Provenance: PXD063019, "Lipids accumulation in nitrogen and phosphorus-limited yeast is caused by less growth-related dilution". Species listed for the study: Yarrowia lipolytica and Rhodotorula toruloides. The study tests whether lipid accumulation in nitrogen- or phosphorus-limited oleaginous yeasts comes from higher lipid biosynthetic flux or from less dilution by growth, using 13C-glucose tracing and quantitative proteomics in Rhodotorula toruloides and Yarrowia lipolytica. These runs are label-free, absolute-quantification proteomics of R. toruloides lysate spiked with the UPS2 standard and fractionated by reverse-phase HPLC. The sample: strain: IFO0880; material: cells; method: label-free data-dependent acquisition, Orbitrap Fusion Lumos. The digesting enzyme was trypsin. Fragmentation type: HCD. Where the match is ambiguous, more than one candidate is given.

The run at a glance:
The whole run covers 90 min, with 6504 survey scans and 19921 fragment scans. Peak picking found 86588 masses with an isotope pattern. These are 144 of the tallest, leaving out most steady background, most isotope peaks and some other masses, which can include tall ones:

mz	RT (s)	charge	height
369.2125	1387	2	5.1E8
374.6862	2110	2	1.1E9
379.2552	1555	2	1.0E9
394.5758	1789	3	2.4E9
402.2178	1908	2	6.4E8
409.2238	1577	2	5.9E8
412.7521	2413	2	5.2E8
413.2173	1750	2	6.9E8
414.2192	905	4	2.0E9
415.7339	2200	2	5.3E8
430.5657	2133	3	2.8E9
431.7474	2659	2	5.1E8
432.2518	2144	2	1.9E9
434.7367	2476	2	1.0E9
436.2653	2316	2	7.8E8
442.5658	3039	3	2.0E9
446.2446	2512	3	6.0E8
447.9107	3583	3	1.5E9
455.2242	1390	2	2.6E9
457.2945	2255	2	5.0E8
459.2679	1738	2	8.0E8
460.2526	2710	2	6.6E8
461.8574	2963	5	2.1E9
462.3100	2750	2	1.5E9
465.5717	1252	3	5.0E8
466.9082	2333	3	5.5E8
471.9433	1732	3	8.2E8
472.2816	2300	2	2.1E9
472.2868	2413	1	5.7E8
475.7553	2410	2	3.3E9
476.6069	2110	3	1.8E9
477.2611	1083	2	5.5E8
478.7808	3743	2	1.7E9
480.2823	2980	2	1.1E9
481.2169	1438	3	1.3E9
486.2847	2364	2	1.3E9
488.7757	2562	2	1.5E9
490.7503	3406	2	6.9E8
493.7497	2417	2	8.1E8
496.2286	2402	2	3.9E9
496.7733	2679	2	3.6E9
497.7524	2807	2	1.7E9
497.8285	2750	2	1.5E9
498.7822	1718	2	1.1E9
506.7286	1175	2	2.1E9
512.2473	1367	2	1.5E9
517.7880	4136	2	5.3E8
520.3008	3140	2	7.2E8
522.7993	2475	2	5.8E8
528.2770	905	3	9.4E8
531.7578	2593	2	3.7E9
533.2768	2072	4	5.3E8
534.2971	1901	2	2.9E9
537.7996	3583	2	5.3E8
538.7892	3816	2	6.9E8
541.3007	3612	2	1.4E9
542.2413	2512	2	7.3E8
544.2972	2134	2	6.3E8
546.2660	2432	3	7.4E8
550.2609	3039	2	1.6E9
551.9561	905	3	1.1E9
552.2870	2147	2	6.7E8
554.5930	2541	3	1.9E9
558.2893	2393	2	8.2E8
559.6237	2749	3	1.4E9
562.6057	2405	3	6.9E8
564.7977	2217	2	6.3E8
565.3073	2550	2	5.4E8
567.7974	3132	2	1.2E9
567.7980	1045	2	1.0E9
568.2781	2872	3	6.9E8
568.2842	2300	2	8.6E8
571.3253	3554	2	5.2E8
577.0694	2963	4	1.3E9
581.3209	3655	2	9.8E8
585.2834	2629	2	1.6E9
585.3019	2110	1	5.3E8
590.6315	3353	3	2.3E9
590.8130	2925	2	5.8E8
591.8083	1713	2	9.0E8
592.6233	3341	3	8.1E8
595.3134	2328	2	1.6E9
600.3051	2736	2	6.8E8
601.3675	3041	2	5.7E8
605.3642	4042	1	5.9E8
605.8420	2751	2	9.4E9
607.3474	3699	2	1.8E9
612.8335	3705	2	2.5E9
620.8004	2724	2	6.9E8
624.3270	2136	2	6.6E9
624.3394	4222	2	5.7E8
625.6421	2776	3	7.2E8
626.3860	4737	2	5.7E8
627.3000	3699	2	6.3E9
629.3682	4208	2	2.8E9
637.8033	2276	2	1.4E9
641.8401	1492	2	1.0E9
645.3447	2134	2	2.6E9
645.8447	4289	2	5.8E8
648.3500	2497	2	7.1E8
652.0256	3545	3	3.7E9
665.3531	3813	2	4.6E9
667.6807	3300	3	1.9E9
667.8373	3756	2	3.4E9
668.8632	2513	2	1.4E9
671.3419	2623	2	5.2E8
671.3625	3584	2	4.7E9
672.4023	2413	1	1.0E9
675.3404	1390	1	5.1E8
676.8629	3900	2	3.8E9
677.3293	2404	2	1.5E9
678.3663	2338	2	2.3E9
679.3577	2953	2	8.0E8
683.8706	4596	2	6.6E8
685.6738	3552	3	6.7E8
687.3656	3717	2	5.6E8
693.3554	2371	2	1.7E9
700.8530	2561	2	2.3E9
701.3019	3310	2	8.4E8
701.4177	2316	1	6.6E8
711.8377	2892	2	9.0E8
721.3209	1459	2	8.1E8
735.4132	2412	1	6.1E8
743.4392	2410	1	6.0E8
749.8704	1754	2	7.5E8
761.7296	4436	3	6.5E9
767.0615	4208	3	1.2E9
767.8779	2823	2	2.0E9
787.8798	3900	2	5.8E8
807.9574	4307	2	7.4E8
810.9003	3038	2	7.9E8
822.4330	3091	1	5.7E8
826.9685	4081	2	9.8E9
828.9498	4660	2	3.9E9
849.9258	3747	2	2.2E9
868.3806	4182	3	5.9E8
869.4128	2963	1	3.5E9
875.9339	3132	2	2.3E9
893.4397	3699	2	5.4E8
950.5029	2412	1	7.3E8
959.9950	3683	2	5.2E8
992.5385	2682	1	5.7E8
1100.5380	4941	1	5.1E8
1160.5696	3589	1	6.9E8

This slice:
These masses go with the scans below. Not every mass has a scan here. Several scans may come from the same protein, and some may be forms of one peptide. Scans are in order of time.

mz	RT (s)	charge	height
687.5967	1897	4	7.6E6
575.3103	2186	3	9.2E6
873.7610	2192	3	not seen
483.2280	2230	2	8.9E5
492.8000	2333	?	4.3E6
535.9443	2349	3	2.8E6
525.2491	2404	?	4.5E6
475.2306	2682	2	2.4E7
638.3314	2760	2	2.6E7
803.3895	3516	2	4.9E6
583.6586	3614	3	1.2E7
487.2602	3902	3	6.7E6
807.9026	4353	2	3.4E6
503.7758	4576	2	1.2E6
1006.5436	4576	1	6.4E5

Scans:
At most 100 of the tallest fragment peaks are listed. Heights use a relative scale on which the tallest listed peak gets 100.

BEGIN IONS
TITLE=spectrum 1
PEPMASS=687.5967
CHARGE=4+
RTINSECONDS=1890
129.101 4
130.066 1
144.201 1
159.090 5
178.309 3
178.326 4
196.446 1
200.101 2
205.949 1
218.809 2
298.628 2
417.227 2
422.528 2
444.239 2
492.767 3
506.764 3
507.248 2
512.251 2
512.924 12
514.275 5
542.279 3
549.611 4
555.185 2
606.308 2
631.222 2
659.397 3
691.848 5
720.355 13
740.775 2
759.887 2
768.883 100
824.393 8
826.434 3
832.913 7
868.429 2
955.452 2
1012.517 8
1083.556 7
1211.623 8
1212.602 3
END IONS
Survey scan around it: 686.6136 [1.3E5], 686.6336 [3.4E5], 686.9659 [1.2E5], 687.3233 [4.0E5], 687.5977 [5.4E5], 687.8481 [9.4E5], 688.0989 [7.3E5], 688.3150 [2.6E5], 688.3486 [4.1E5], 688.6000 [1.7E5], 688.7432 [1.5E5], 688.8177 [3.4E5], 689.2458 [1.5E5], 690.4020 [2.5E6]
Candidates:
1) KPGQTTVGGWAQPGGSARPGGSAQPANGR [0.90]
Source protein: BY PROTMAP: gi|342319729|gb|EGU11676.1| Proteophosphoglycan ppg4 [Rhodotorula glutinis ATCC 204091] (FGENESH: predicted gene_6.404, A0A0K3CK69)
Ions assigned: 159.090 Imm-W, 200.101 int AQ, 506.764 b10++, 512.924 y17+++, 514.275 y5, 542.279 b11++, 606.308 b12++, 691.848 y15++, 720.355 y16++, 759.887 y17-H2O++, 768.883 y17++, 824.393 y18-NH3++, 826.434 b9, 832.913 y18++, 868.429 y19++, 1012.517 b10, 1083.556 b11, 1211.623 b12

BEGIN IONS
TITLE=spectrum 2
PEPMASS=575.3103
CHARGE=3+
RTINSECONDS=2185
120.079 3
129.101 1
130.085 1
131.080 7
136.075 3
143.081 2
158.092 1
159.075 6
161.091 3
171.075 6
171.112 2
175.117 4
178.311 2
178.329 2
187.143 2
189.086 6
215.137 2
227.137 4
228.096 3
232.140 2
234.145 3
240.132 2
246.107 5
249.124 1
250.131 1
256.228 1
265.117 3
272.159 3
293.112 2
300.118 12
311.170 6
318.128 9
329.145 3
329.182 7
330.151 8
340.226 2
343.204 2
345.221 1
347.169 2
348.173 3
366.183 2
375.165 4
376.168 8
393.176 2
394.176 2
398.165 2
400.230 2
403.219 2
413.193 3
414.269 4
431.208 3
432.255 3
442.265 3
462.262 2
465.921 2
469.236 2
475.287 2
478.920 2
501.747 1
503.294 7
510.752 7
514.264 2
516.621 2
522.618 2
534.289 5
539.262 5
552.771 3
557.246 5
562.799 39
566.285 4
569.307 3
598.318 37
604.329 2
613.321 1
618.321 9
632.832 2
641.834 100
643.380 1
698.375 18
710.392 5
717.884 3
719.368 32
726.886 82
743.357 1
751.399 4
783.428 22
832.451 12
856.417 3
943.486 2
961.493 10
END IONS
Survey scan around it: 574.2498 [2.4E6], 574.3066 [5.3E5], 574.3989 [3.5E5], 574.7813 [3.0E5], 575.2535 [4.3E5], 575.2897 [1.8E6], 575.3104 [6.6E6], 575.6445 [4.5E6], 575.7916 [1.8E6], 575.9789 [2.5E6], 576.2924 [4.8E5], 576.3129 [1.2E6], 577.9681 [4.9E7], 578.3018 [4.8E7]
Candidates:
1) SALGLSAGGSGRPGGVPQR [0.99]
Source protein: BY PROTMAP: gi|342319729|gb|EGU11676.1| Proteophosphoglycan ppg4 [Rhodotorula glutinis ATCC 204091] (FGENESH: predicted gene_6.404, A0A0K3CK69)
Ions assigned: 131.080 a2, 158.092 y1-NH3, 159.075 b2, 171.112 int LG, 175.117 y1, 272.159 b3, 311.170 b4-H2O, 329.182 b4, 400.230 y3, 414.269 a5, 442.265 b5, 462.262 y9++, 522.618 y17+++, 534.289 y11++, 562.799 y12++, 569.307 parent-H2O+++, 598.318 y13++, 613.321 b15++, 632.832 y14-H2O++, 641.834 y14++, 698.375 y15++, 710.392 y7, 717.884 y16-H2O++, 726.886 y16++, 783.428 y17++

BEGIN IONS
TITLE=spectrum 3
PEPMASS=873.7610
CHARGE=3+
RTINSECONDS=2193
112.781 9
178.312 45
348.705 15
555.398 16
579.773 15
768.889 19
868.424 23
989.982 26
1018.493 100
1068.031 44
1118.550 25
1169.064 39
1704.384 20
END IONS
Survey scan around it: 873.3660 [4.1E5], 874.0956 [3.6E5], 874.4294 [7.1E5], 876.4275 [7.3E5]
Candidates:
1) PGQTTVGGWAQPGGSARPGGSAQPANGR [0.90]
Source protein: BY PROTMAP: gi|342319729|gb|EGU11676.1| Proteophosphoglycan ppg4 [Rhodotorula glutinis ATCC 204091] (FGENESH: predicted gene_6.404, A0A0K3CK69)
Ions assigned: 768.889 y17++, 868.424 y19++, 989.982 y21++, 1018.493 y22++, 1068.031 y23++, 1118.550 y24++, 1169.064 y25++

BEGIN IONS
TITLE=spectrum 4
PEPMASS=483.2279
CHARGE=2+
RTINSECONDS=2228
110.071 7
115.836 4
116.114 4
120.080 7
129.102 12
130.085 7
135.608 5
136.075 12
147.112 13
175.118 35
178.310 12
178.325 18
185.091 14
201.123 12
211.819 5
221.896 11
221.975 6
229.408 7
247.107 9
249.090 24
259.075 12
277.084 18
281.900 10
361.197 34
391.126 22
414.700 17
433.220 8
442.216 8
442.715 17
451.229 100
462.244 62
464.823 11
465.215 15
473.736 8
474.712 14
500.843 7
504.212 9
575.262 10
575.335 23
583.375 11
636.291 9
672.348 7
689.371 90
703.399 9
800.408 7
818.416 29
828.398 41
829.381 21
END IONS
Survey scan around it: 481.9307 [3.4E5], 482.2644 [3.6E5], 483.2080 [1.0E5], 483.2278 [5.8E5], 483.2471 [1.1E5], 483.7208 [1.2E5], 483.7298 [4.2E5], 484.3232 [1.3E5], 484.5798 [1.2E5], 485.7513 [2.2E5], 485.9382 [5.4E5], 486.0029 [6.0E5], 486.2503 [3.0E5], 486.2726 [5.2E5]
Candidates:
1) M[+15.9949]ENLTWR [0.99]
Source protein: BY PROTMAP: gi|342319729|gb|EGU11676.1| Proteophosphoglycan ppg4 [Rhodotorula glutinis ATCC 204091] (FGENESH: predicted gene_6.404, A0A0K3CK69)
Ions assigned: 175.118 y1, 249.090 a2, 259.075 b2-H2O, 277.084 b2, 361.197 y2, 391.126 b3, 451.229 parent-CH4SO++, 462.244 y3, 474.712 parent-NH3++, 504.212 b4, 575.335 y4, 672.348 y5-NH3, 689.371 y5, 800.408 y6-H2O, 818.416 y6

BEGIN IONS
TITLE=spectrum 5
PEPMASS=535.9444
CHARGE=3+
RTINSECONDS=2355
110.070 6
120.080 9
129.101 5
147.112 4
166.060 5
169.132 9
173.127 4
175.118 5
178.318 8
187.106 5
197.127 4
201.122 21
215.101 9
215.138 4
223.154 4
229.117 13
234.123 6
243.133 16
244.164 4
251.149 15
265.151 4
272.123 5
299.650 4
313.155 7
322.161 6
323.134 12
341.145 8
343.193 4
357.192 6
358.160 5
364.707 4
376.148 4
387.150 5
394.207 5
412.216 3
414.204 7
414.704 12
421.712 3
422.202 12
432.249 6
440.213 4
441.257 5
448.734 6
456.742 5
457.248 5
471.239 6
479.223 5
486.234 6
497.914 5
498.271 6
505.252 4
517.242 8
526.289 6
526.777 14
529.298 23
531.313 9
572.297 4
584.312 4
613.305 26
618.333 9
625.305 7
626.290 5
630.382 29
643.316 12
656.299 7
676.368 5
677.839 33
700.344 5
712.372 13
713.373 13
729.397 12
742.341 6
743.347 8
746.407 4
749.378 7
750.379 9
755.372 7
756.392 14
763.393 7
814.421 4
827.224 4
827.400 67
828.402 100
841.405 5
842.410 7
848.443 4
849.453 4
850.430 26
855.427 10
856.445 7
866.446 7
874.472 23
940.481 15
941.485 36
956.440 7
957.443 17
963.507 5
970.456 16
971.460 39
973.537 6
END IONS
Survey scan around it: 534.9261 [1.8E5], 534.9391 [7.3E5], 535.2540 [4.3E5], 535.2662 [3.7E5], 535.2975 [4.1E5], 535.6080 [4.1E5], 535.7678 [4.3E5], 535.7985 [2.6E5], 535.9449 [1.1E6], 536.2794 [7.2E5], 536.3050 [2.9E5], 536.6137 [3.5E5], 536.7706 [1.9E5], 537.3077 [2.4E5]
Candidates:
1) SSRQPSISSFPSTPK [0.90]
Source protein: BY PROTMAP: gi|472585147|gb|EMS22713.1| protein of gelsolin famlily [Rhodosporidium toruloides NP11] gi|647400088|emb|CDR45193.1| RHTO0S10e06546g1_1 [Rhodosporidium toruloides] (FGENESH: predicted gene_6.133, A0A0K3CFR5)
Ions assigned: 120.080 Imm-F, 129.101 y1-H2O, 147.112 y1, 244.164 y2, 265.151 y5++, 313.155 b6-H2O++, 322.161 b6++, 432.249 y4, 529.298 y5, 625.305 b6-H2O, 626.290 b6-NH3, 643.316 b6, 676.368 y6, 756.392 b7, 763.393 y7, 850.430 y8, 963.507 y9

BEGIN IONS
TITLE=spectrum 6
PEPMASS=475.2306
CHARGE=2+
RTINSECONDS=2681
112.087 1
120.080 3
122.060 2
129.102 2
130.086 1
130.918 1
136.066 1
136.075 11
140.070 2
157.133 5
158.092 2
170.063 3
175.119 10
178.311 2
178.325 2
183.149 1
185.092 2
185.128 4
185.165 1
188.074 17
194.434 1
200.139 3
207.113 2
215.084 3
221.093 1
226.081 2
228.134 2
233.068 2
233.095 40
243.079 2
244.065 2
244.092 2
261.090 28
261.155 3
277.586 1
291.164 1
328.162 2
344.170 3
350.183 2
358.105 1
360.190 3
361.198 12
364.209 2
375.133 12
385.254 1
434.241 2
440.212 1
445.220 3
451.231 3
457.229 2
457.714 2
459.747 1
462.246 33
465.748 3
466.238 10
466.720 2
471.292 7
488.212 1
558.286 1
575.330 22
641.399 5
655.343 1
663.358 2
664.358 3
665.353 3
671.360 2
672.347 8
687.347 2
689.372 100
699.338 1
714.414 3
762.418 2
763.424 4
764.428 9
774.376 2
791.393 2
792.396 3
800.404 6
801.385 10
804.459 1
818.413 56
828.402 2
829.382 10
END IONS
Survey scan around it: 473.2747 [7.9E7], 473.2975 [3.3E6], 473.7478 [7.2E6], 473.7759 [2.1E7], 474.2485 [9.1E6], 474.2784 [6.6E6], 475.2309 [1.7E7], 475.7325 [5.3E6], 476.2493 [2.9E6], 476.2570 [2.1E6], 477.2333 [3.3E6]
Relative to scan 4, this peptide measures about 15.99 Da lighter. Shared peaks include scan 4's y1, y2, y3, y4, y5 and y6. Shifted by that mass: that scan's b2 to 261.090, b3 to 375.133, b4 to 488.212.
Candidates:
1) MENLTWR [0.99]
Source protein: BY PROTMAP: gi|342319729|gb|EGU11676.1| Proteophosphoglycan ppg4 [Rhodotorula glutinis ATCC 204091] (FGENESH: predicted gene_6.404, A0A0K3CK69)
Ions assigned: 112.087 Imm-R-NH3, 158.092 y1-NH3, 175.119 y1, 200.139 int NL-CO, 226.081 int EN-H2O, 228.134 int NL, 233.095 a2, 243.079 b2-H2O, 244.092 int EN, 261.090 b2, 344.170 y2-NH3, 358.105 b3-NH3, 361.198 y2, 375.133 b3, 445.220 y3-NH3, 462.246 y3, 466.720 parent-NH3++, 488.212 b4, 575.330 y4, 671.360 y5-H2O, 672.347 y5-NH3, 689.372 y5, 800.404 y6-H2O, 801.385 y6-NH3, 818.413 y6

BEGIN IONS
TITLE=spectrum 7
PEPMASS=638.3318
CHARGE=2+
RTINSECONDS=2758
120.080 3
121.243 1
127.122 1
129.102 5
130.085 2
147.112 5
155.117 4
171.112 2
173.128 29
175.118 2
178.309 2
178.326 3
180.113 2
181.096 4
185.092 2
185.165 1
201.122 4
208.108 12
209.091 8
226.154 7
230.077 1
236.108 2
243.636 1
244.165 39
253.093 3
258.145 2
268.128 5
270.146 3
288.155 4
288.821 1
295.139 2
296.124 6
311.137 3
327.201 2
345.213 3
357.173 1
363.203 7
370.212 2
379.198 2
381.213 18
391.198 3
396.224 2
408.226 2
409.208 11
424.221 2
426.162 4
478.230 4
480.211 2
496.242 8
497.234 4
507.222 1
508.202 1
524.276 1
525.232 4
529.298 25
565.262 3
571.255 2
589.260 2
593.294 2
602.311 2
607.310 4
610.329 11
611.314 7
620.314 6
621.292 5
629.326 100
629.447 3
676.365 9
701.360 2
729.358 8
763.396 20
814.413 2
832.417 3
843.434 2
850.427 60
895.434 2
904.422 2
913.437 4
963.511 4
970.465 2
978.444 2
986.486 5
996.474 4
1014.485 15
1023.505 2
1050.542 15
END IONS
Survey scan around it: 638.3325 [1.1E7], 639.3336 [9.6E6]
Compared with scan 5, the neutral mass is about 330.16 Da lighter. Recurring here: scan 5's y1, y2, y5, y6, y7, y8 and y9.
Candidates:
1) QPSISSFPSTPK [0.99]
Source protein: BY PROTMAP: gi|472585147|gb|EMS22713.1| protein of gelsolin famlily [Rhodosporidium toruloides NP11] gi|647400088|emb|CDR45193.1| RHTO0S10e06546g1_1 [Rhodosporidium toruloides] (FGENESH: predicted gene_6.133, A0A0K3CFR5)
Ions assigned: 120.080 Imm-F, 129.102 y1-H2O, 130.085 y1-NH3, 147.112 y1, 173.128 int SI-CO, 185.092 int PS, 201.122 int SI, 208.108 b2-H2O, 209.091 b2-NH3, 226.154 y2-H2O, 244.165 y2, 270.146 int SIS-H2O, 288.155 int SIS, 295.139 b3-H2O, 296.124 b3-NH3, 327.201 y3-H2O, 345.213 y3, 408.226 b4-H2O, 409.208 b4-NH3, 496.242 b5-NH3, 529.298 y5, 629.326 parent-H2O++, 676.365 y6, 729.358 b7-H2O, 763.396 y7, 832.417 y8-H2O, 850.427 y8, 913.437 b9-H2O, 963.511 y9, 1014.485 b10-H2O, 1050.542 y10

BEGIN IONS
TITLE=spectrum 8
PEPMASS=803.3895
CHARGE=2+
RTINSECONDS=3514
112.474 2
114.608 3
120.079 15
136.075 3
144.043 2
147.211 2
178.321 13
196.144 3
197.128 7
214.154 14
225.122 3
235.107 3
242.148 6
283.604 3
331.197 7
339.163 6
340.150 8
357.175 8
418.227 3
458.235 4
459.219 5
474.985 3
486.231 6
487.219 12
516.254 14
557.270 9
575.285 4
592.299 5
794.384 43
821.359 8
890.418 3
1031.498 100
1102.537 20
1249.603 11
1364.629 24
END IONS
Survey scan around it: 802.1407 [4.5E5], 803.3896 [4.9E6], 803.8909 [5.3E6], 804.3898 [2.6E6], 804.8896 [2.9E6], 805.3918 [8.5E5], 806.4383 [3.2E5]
Candidates:
1) QLDFAPLNDSSSPSK [0.99]
Source protein: BY PROTMAP: gi|472585147|gb|EMS22713.1| protein of gelsolin famlily [Rhodosporidium toruloides NP11] gi|647400088|emb|CDR45193.1| RHTO0S10e06546g1_1 [Rhodosporidium toruloides] (FGENESH: predicted gene_6.133, A0A0K3CFR5)
Ions assigned: 120.079 Imm-F, 214.154 a2, 225.122 b2-NH3, 242.148 b2, 331.197 y3, 339.163 b3-H2O, 340.150 b3-NH3, 357.175 b3, 418.227 y4, 459.219 y9-NH3++, 486.231 b4-H2O, 487.219 b4-NH3, 516.254 y10++, 557.270 b5-H2O, 575.285 b5, 592.299 y6, 794.384 parent-H2O++, 821.359 y8, 1031.498 y10, 1102.537 y11, 1249.603 y12, 1364.629 y13

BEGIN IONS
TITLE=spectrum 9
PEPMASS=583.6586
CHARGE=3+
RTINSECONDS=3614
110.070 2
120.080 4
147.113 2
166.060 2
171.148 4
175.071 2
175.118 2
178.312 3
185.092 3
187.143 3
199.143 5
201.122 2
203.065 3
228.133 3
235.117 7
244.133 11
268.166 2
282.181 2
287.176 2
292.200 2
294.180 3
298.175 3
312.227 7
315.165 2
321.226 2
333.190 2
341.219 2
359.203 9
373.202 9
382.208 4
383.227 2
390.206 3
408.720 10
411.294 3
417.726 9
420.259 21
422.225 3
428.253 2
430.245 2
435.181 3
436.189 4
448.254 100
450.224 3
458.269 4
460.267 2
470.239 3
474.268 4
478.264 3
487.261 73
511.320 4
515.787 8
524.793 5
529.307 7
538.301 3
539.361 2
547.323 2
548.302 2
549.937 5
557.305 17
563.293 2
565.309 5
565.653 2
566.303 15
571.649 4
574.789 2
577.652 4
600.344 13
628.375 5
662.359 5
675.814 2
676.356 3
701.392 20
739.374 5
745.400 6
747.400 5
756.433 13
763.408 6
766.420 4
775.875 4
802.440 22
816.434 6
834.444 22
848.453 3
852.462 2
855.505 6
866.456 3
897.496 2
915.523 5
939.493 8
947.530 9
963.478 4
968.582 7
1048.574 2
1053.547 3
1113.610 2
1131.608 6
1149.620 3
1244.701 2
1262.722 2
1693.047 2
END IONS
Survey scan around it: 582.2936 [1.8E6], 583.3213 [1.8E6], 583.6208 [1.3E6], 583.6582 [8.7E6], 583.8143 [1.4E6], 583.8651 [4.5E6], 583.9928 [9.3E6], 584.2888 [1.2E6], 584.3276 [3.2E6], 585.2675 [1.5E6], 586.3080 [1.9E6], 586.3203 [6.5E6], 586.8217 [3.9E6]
Candidates:
1) PHTLGGVTALTTLPGTGR [0.99]
Source protein: BY PROTMAP: gi|342319729|gb|EGU11676.1| Proteophosphoglycan ppg4 [Rhodotorula glutinis ATCC 204091] (FGENESH: predicted gene_6.404, A0A0K3CK69)
Ions assigned: 110.070 Imm-H, 175.118 y1, 201.122 int VT, 228.133 int LGG, 235.117 b2, 244.133 y5++, 268.166 int LPG, 315.165 int GGVT, 333.190 y3, 373.202 b8-H2O++, 382.208 b8++, 390.206 y4, 408.720 b9-H2O++, 417.726 b9++, 458.269 y9++, 470.239 y5-NH3, 474.268 b10++, 487.261 y5, 515.787 b11-H2O++, 524.793 b11++, 563.293 b6, 577.652 parent-H2O+++, 600.344 y6, 662.359 b7, 701.392 y7, 745.400 b8-H2O, 763.408 b8, 802.440 y8, 816.434 b9-H2O, 834.444 b9, 915.523 y9, 947.530 b10, 1048.574 b11, 1131.608 b12-H2O, 1149.620 b12, 1244.701 b13-H2O

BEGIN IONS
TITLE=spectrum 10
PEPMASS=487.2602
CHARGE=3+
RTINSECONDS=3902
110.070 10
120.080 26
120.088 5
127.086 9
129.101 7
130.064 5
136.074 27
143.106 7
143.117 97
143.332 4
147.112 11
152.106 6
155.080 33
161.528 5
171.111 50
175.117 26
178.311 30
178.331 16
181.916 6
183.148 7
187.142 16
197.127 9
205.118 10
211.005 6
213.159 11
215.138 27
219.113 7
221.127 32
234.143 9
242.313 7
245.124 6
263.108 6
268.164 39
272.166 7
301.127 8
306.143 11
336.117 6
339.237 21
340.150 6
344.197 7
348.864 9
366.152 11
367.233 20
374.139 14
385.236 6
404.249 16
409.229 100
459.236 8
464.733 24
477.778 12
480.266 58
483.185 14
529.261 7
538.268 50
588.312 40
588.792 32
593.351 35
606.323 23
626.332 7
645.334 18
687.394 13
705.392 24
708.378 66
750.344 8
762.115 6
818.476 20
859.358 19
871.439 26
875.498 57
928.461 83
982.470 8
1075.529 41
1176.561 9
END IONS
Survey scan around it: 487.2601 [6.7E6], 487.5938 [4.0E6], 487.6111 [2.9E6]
Candidates:
1) AVLTFGYDLAPHR [0.99]
Source protein: BY PROTMAP: gi|342319729|gb|EGU11676.1| Proteophosphoglycan ppg4 [Rhodotorula glutinis ATCC 204091] (FGENESH: predicted gene_6.404, A0A0K3CK69)
Ions assigned: 110.070 Imm-H, 120.080 Imm-F, 136.074 Imm-Y, 143.117 a2, 171.111 b2, 175.117 y1, 187.142 int LT-CO, 197.127 int LT-H2O, 205.118 y3++, 213.159 int VL, 215.138 int LT, 306.143 int TFG, 336.117 int GYD, 367.233 b4-H2O, 409.229 y3, 464.733 y8++, 480.266 y4, 483.185 int FGYD, 529.261 y9-H2O++, 538.268 y9++, 588.792 y10++, 593.351 y5, 645.334 y11++, 708.378 y6, 871.439 y7, 928.461 y8, 1075.529 y9

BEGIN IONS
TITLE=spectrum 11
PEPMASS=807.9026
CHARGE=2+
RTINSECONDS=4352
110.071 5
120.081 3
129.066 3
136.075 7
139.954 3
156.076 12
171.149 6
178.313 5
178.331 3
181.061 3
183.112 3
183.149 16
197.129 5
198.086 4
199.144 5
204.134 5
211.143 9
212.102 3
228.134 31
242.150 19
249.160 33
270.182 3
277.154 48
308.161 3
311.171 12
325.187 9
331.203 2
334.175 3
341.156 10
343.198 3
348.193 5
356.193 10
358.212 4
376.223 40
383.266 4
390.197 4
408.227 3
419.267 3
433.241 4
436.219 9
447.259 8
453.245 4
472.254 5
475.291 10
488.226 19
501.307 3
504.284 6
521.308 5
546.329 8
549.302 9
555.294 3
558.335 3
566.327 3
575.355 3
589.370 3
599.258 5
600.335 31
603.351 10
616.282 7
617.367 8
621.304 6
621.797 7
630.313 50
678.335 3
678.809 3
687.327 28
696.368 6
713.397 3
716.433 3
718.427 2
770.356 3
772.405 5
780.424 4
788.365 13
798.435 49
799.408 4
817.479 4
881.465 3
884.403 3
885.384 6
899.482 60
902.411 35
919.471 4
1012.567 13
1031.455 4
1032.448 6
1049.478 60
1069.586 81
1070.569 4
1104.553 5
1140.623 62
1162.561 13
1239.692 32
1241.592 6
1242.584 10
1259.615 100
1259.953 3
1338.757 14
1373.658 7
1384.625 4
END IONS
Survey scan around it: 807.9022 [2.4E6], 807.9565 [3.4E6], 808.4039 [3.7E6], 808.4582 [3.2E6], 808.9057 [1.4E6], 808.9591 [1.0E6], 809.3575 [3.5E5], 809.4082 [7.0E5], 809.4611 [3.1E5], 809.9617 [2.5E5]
Candidates:
1) GALNPIFNTAQFGQH [0.99]
Source protein: rRNA adenine N(6)-methyltransferase (Rt10032_c15g5452, A0A511KNE5)
Ions assigned: 110.071 Imm-H, 120.081 Imm-F, 129.066 b2, 156.076 y1, 242.150 b3, 325.187 int LNP, 341.156 y3, 356.193 b4, 358.212 int PIF, 436.219 b5-NH3, 453.245 b5, 472.254 int NPIF, 488.226 y4, 549.302 b6-NH3, 566.327 b6, 599.258 y5-NH3, 616.282 y5, 621.304 y11-H2O++, 621.797 y11-NH3++, 630.313 y11++, 687.327 y6, 696.368 b7-NH3, 713.397 b7, 770.356 y7-H2O, 788.365 y7, 884.403 y8-H2O, 885.384 y8-NH3, 902.411 y8, 1032.448 y9-NH3, 1049.478 y9, 1162.561 y10, 1242.584 y11-NH3, 1259.615 y11, 1373.658 y12

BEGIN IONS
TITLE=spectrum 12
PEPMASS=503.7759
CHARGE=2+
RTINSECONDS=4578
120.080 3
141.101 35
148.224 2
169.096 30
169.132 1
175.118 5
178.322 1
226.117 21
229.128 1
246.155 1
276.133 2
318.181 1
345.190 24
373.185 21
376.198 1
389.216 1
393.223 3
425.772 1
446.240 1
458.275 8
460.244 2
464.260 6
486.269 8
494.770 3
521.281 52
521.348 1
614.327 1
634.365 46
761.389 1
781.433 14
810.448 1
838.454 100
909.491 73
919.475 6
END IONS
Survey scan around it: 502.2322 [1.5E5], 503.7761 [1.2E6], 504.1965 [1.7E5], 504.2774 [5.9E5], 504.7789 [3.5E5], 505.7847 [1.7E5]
Candidates:
1) PAGFLGAFAR [0.99]
Source protein: SET domain-containing protein (FGENESH: predicted gene_5.506, A0A0K3CEZ4)
Ions assigned: 120.080 Imm-F, 141.101 a2, 169.096 b2, 175.118 y1, 226.117 b3, 229.128 y2-NH3, 246.155 y2, 276.133 int AGF, 318.181 int GFL, 345.190 a4, 373.185 b4, 376.198 y3-NH3, 389.216 int AGFL, 393.223 y3, 458.275 a5, 464.260 y4, 486.269 b5, 494.770 parent-H2O++, 521.281 y5, 614.327 b7, 634.365 y6, 761.389 b8, 781.433 y7, 838.454 y8, 909.491 y9

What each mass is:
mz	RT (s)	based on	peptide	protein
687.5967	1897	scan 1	KPGQTTVGGWAQPGGSARPGGSAQPANGR	BY PROTMAP: gi|342319729|gb|EGU11676.1| Proteophosphoglycan ppg4 [Rhodotorula glutinis ATCC 204091] (A0A0K3CK69)
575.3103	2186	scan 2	SALGLSAGGSGRPGGVPQR	BY PROTMAP: gi|342319729|gb|EGU11676.1| Proteophosphoglycan ppg4 [Rhodotorula glutinis ATCC 204091] (A0A0K3CK69)
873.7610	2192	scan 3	PGQTTVGGWAQPGGSARPGGSAQPANGR	BY PROTMAP: gi|342319729|gb|EGU11676.1| Proteophosphoglycan ppg4 [Rhodotorula glutinis ATCC 204091] (A0A0K3CK69)
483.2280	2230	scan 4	M[+15.9949]ENLTWR	BY PROTMAP: gi|342319729|gb|EGU11676.1| Proteophosphoglycan ppg4 [Rhodotorula glutinis ATCC 204091] (A0A0K3CK69)
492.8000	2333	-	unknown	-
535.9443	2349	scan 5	SSRQPSISSFPSTPK	BY PROTMAP: gi|472585147|gb|EMS22713.1| protein of gelsolin famlily [Rhodosporidium toruloides NP11] gi|647400088|emb|CDR45193.1| RHTO0S10e06546g1_1 [Rhodosporidium toruloides] (A0A0K3CFR5)
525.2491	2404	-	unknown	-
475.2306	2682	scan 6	MENLTWR	BY PROTMAP: gi|342319729|gb|EGU11676.1| Proteophosphoglycan ppg4 [Rhodotorula glutinis ATCC 204091] (A0A0K3CK69)
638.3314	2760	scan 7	QPSISSFPSTPK	BY PROTMAP: gi|472585147|gb|EMS22713.1| protein of gelsolin famlily [Rhodosporidium toruloides NP11] gi|647400088|emb|CDR45193.1| RHTO0S10e06546g1_1 [Rhodosporidium toruloides] (A0A0K3CFR5)
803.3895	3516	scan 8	QLDFAPLNDSSSPSK	BY PROTMAP: gi|472585147|gb|EMS22713.1| protein of gelsolin famlily [Rhodosporidium toruloides NP11] gi|647400088|emb|CDR45193.1| RHTO0S10e06546g1_1 [Rhodosporidium toruloides] (A0A0K3CFR5)
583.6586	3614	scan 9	PHTLGGVTALTTLPGTGR	BY PROTMAP: gi|342319729|gb|EGU11676.1| Proteophosphoglycan ppg4 [Rhodotorula glutinis ATCC 204091] (A0A0K3CK69)
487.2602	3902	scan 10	AVLTFGYDLAPHR	BY PROTMAP: gi|342319729|gb|EGU11676.1| Proteophosphoglycan ppg4 [Rhodotorula glutinis ATCC 204091] (A0A0K3CK69)
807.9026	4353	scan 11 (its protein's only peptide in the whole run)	GALNPIFNTAQFGQH	rRNA adenine N(6)-methyltransferase (A0A511KNE5) (rests on one peptide)
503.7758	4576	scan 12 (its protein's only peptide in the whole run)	PAGFLGAFAR	SET domain-containing protein (A0A0K3CEZ4) (rests on one peptide)
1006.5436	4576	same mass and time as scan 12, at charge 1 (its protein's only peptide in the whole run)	PAGFLGAFAR	SET domain-containing protein (A0A0K3CEZ4) (rests on one peptide)

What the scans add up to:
- Scans 1, 2, 3, 4, 6, 9 and 10: 6 peptides of BY PROTMAP: gi|342319729|gb|EGU11676.1| Proteophosphoglycan ppg4 [Rhodotorula glutinis ATCC 204091] (FGENESH: predicted gene_6.404, A0A0K3CK69). These scans cover residues 89-117, 1354-1371, 1487-1499, 2750-2768 and 3082-3088 of its 3827 residues.
- Scans 5, 7 and 8: 3 peptides of BY PROTMAP: gi|472585147|gb|EMS22713.1| protein of gelsolin famlily [Rhodosporidium toruloides NP11] gi|647400088|emb|CDR45193.1| RHTO0S10e06546g1_1 [Rhodosporidium toruloides] (FGENESH: predicted gene_6.133, A0A0K3CFR5). These scans cover residues 536-550 and 1041-1055 of its 1070 residues.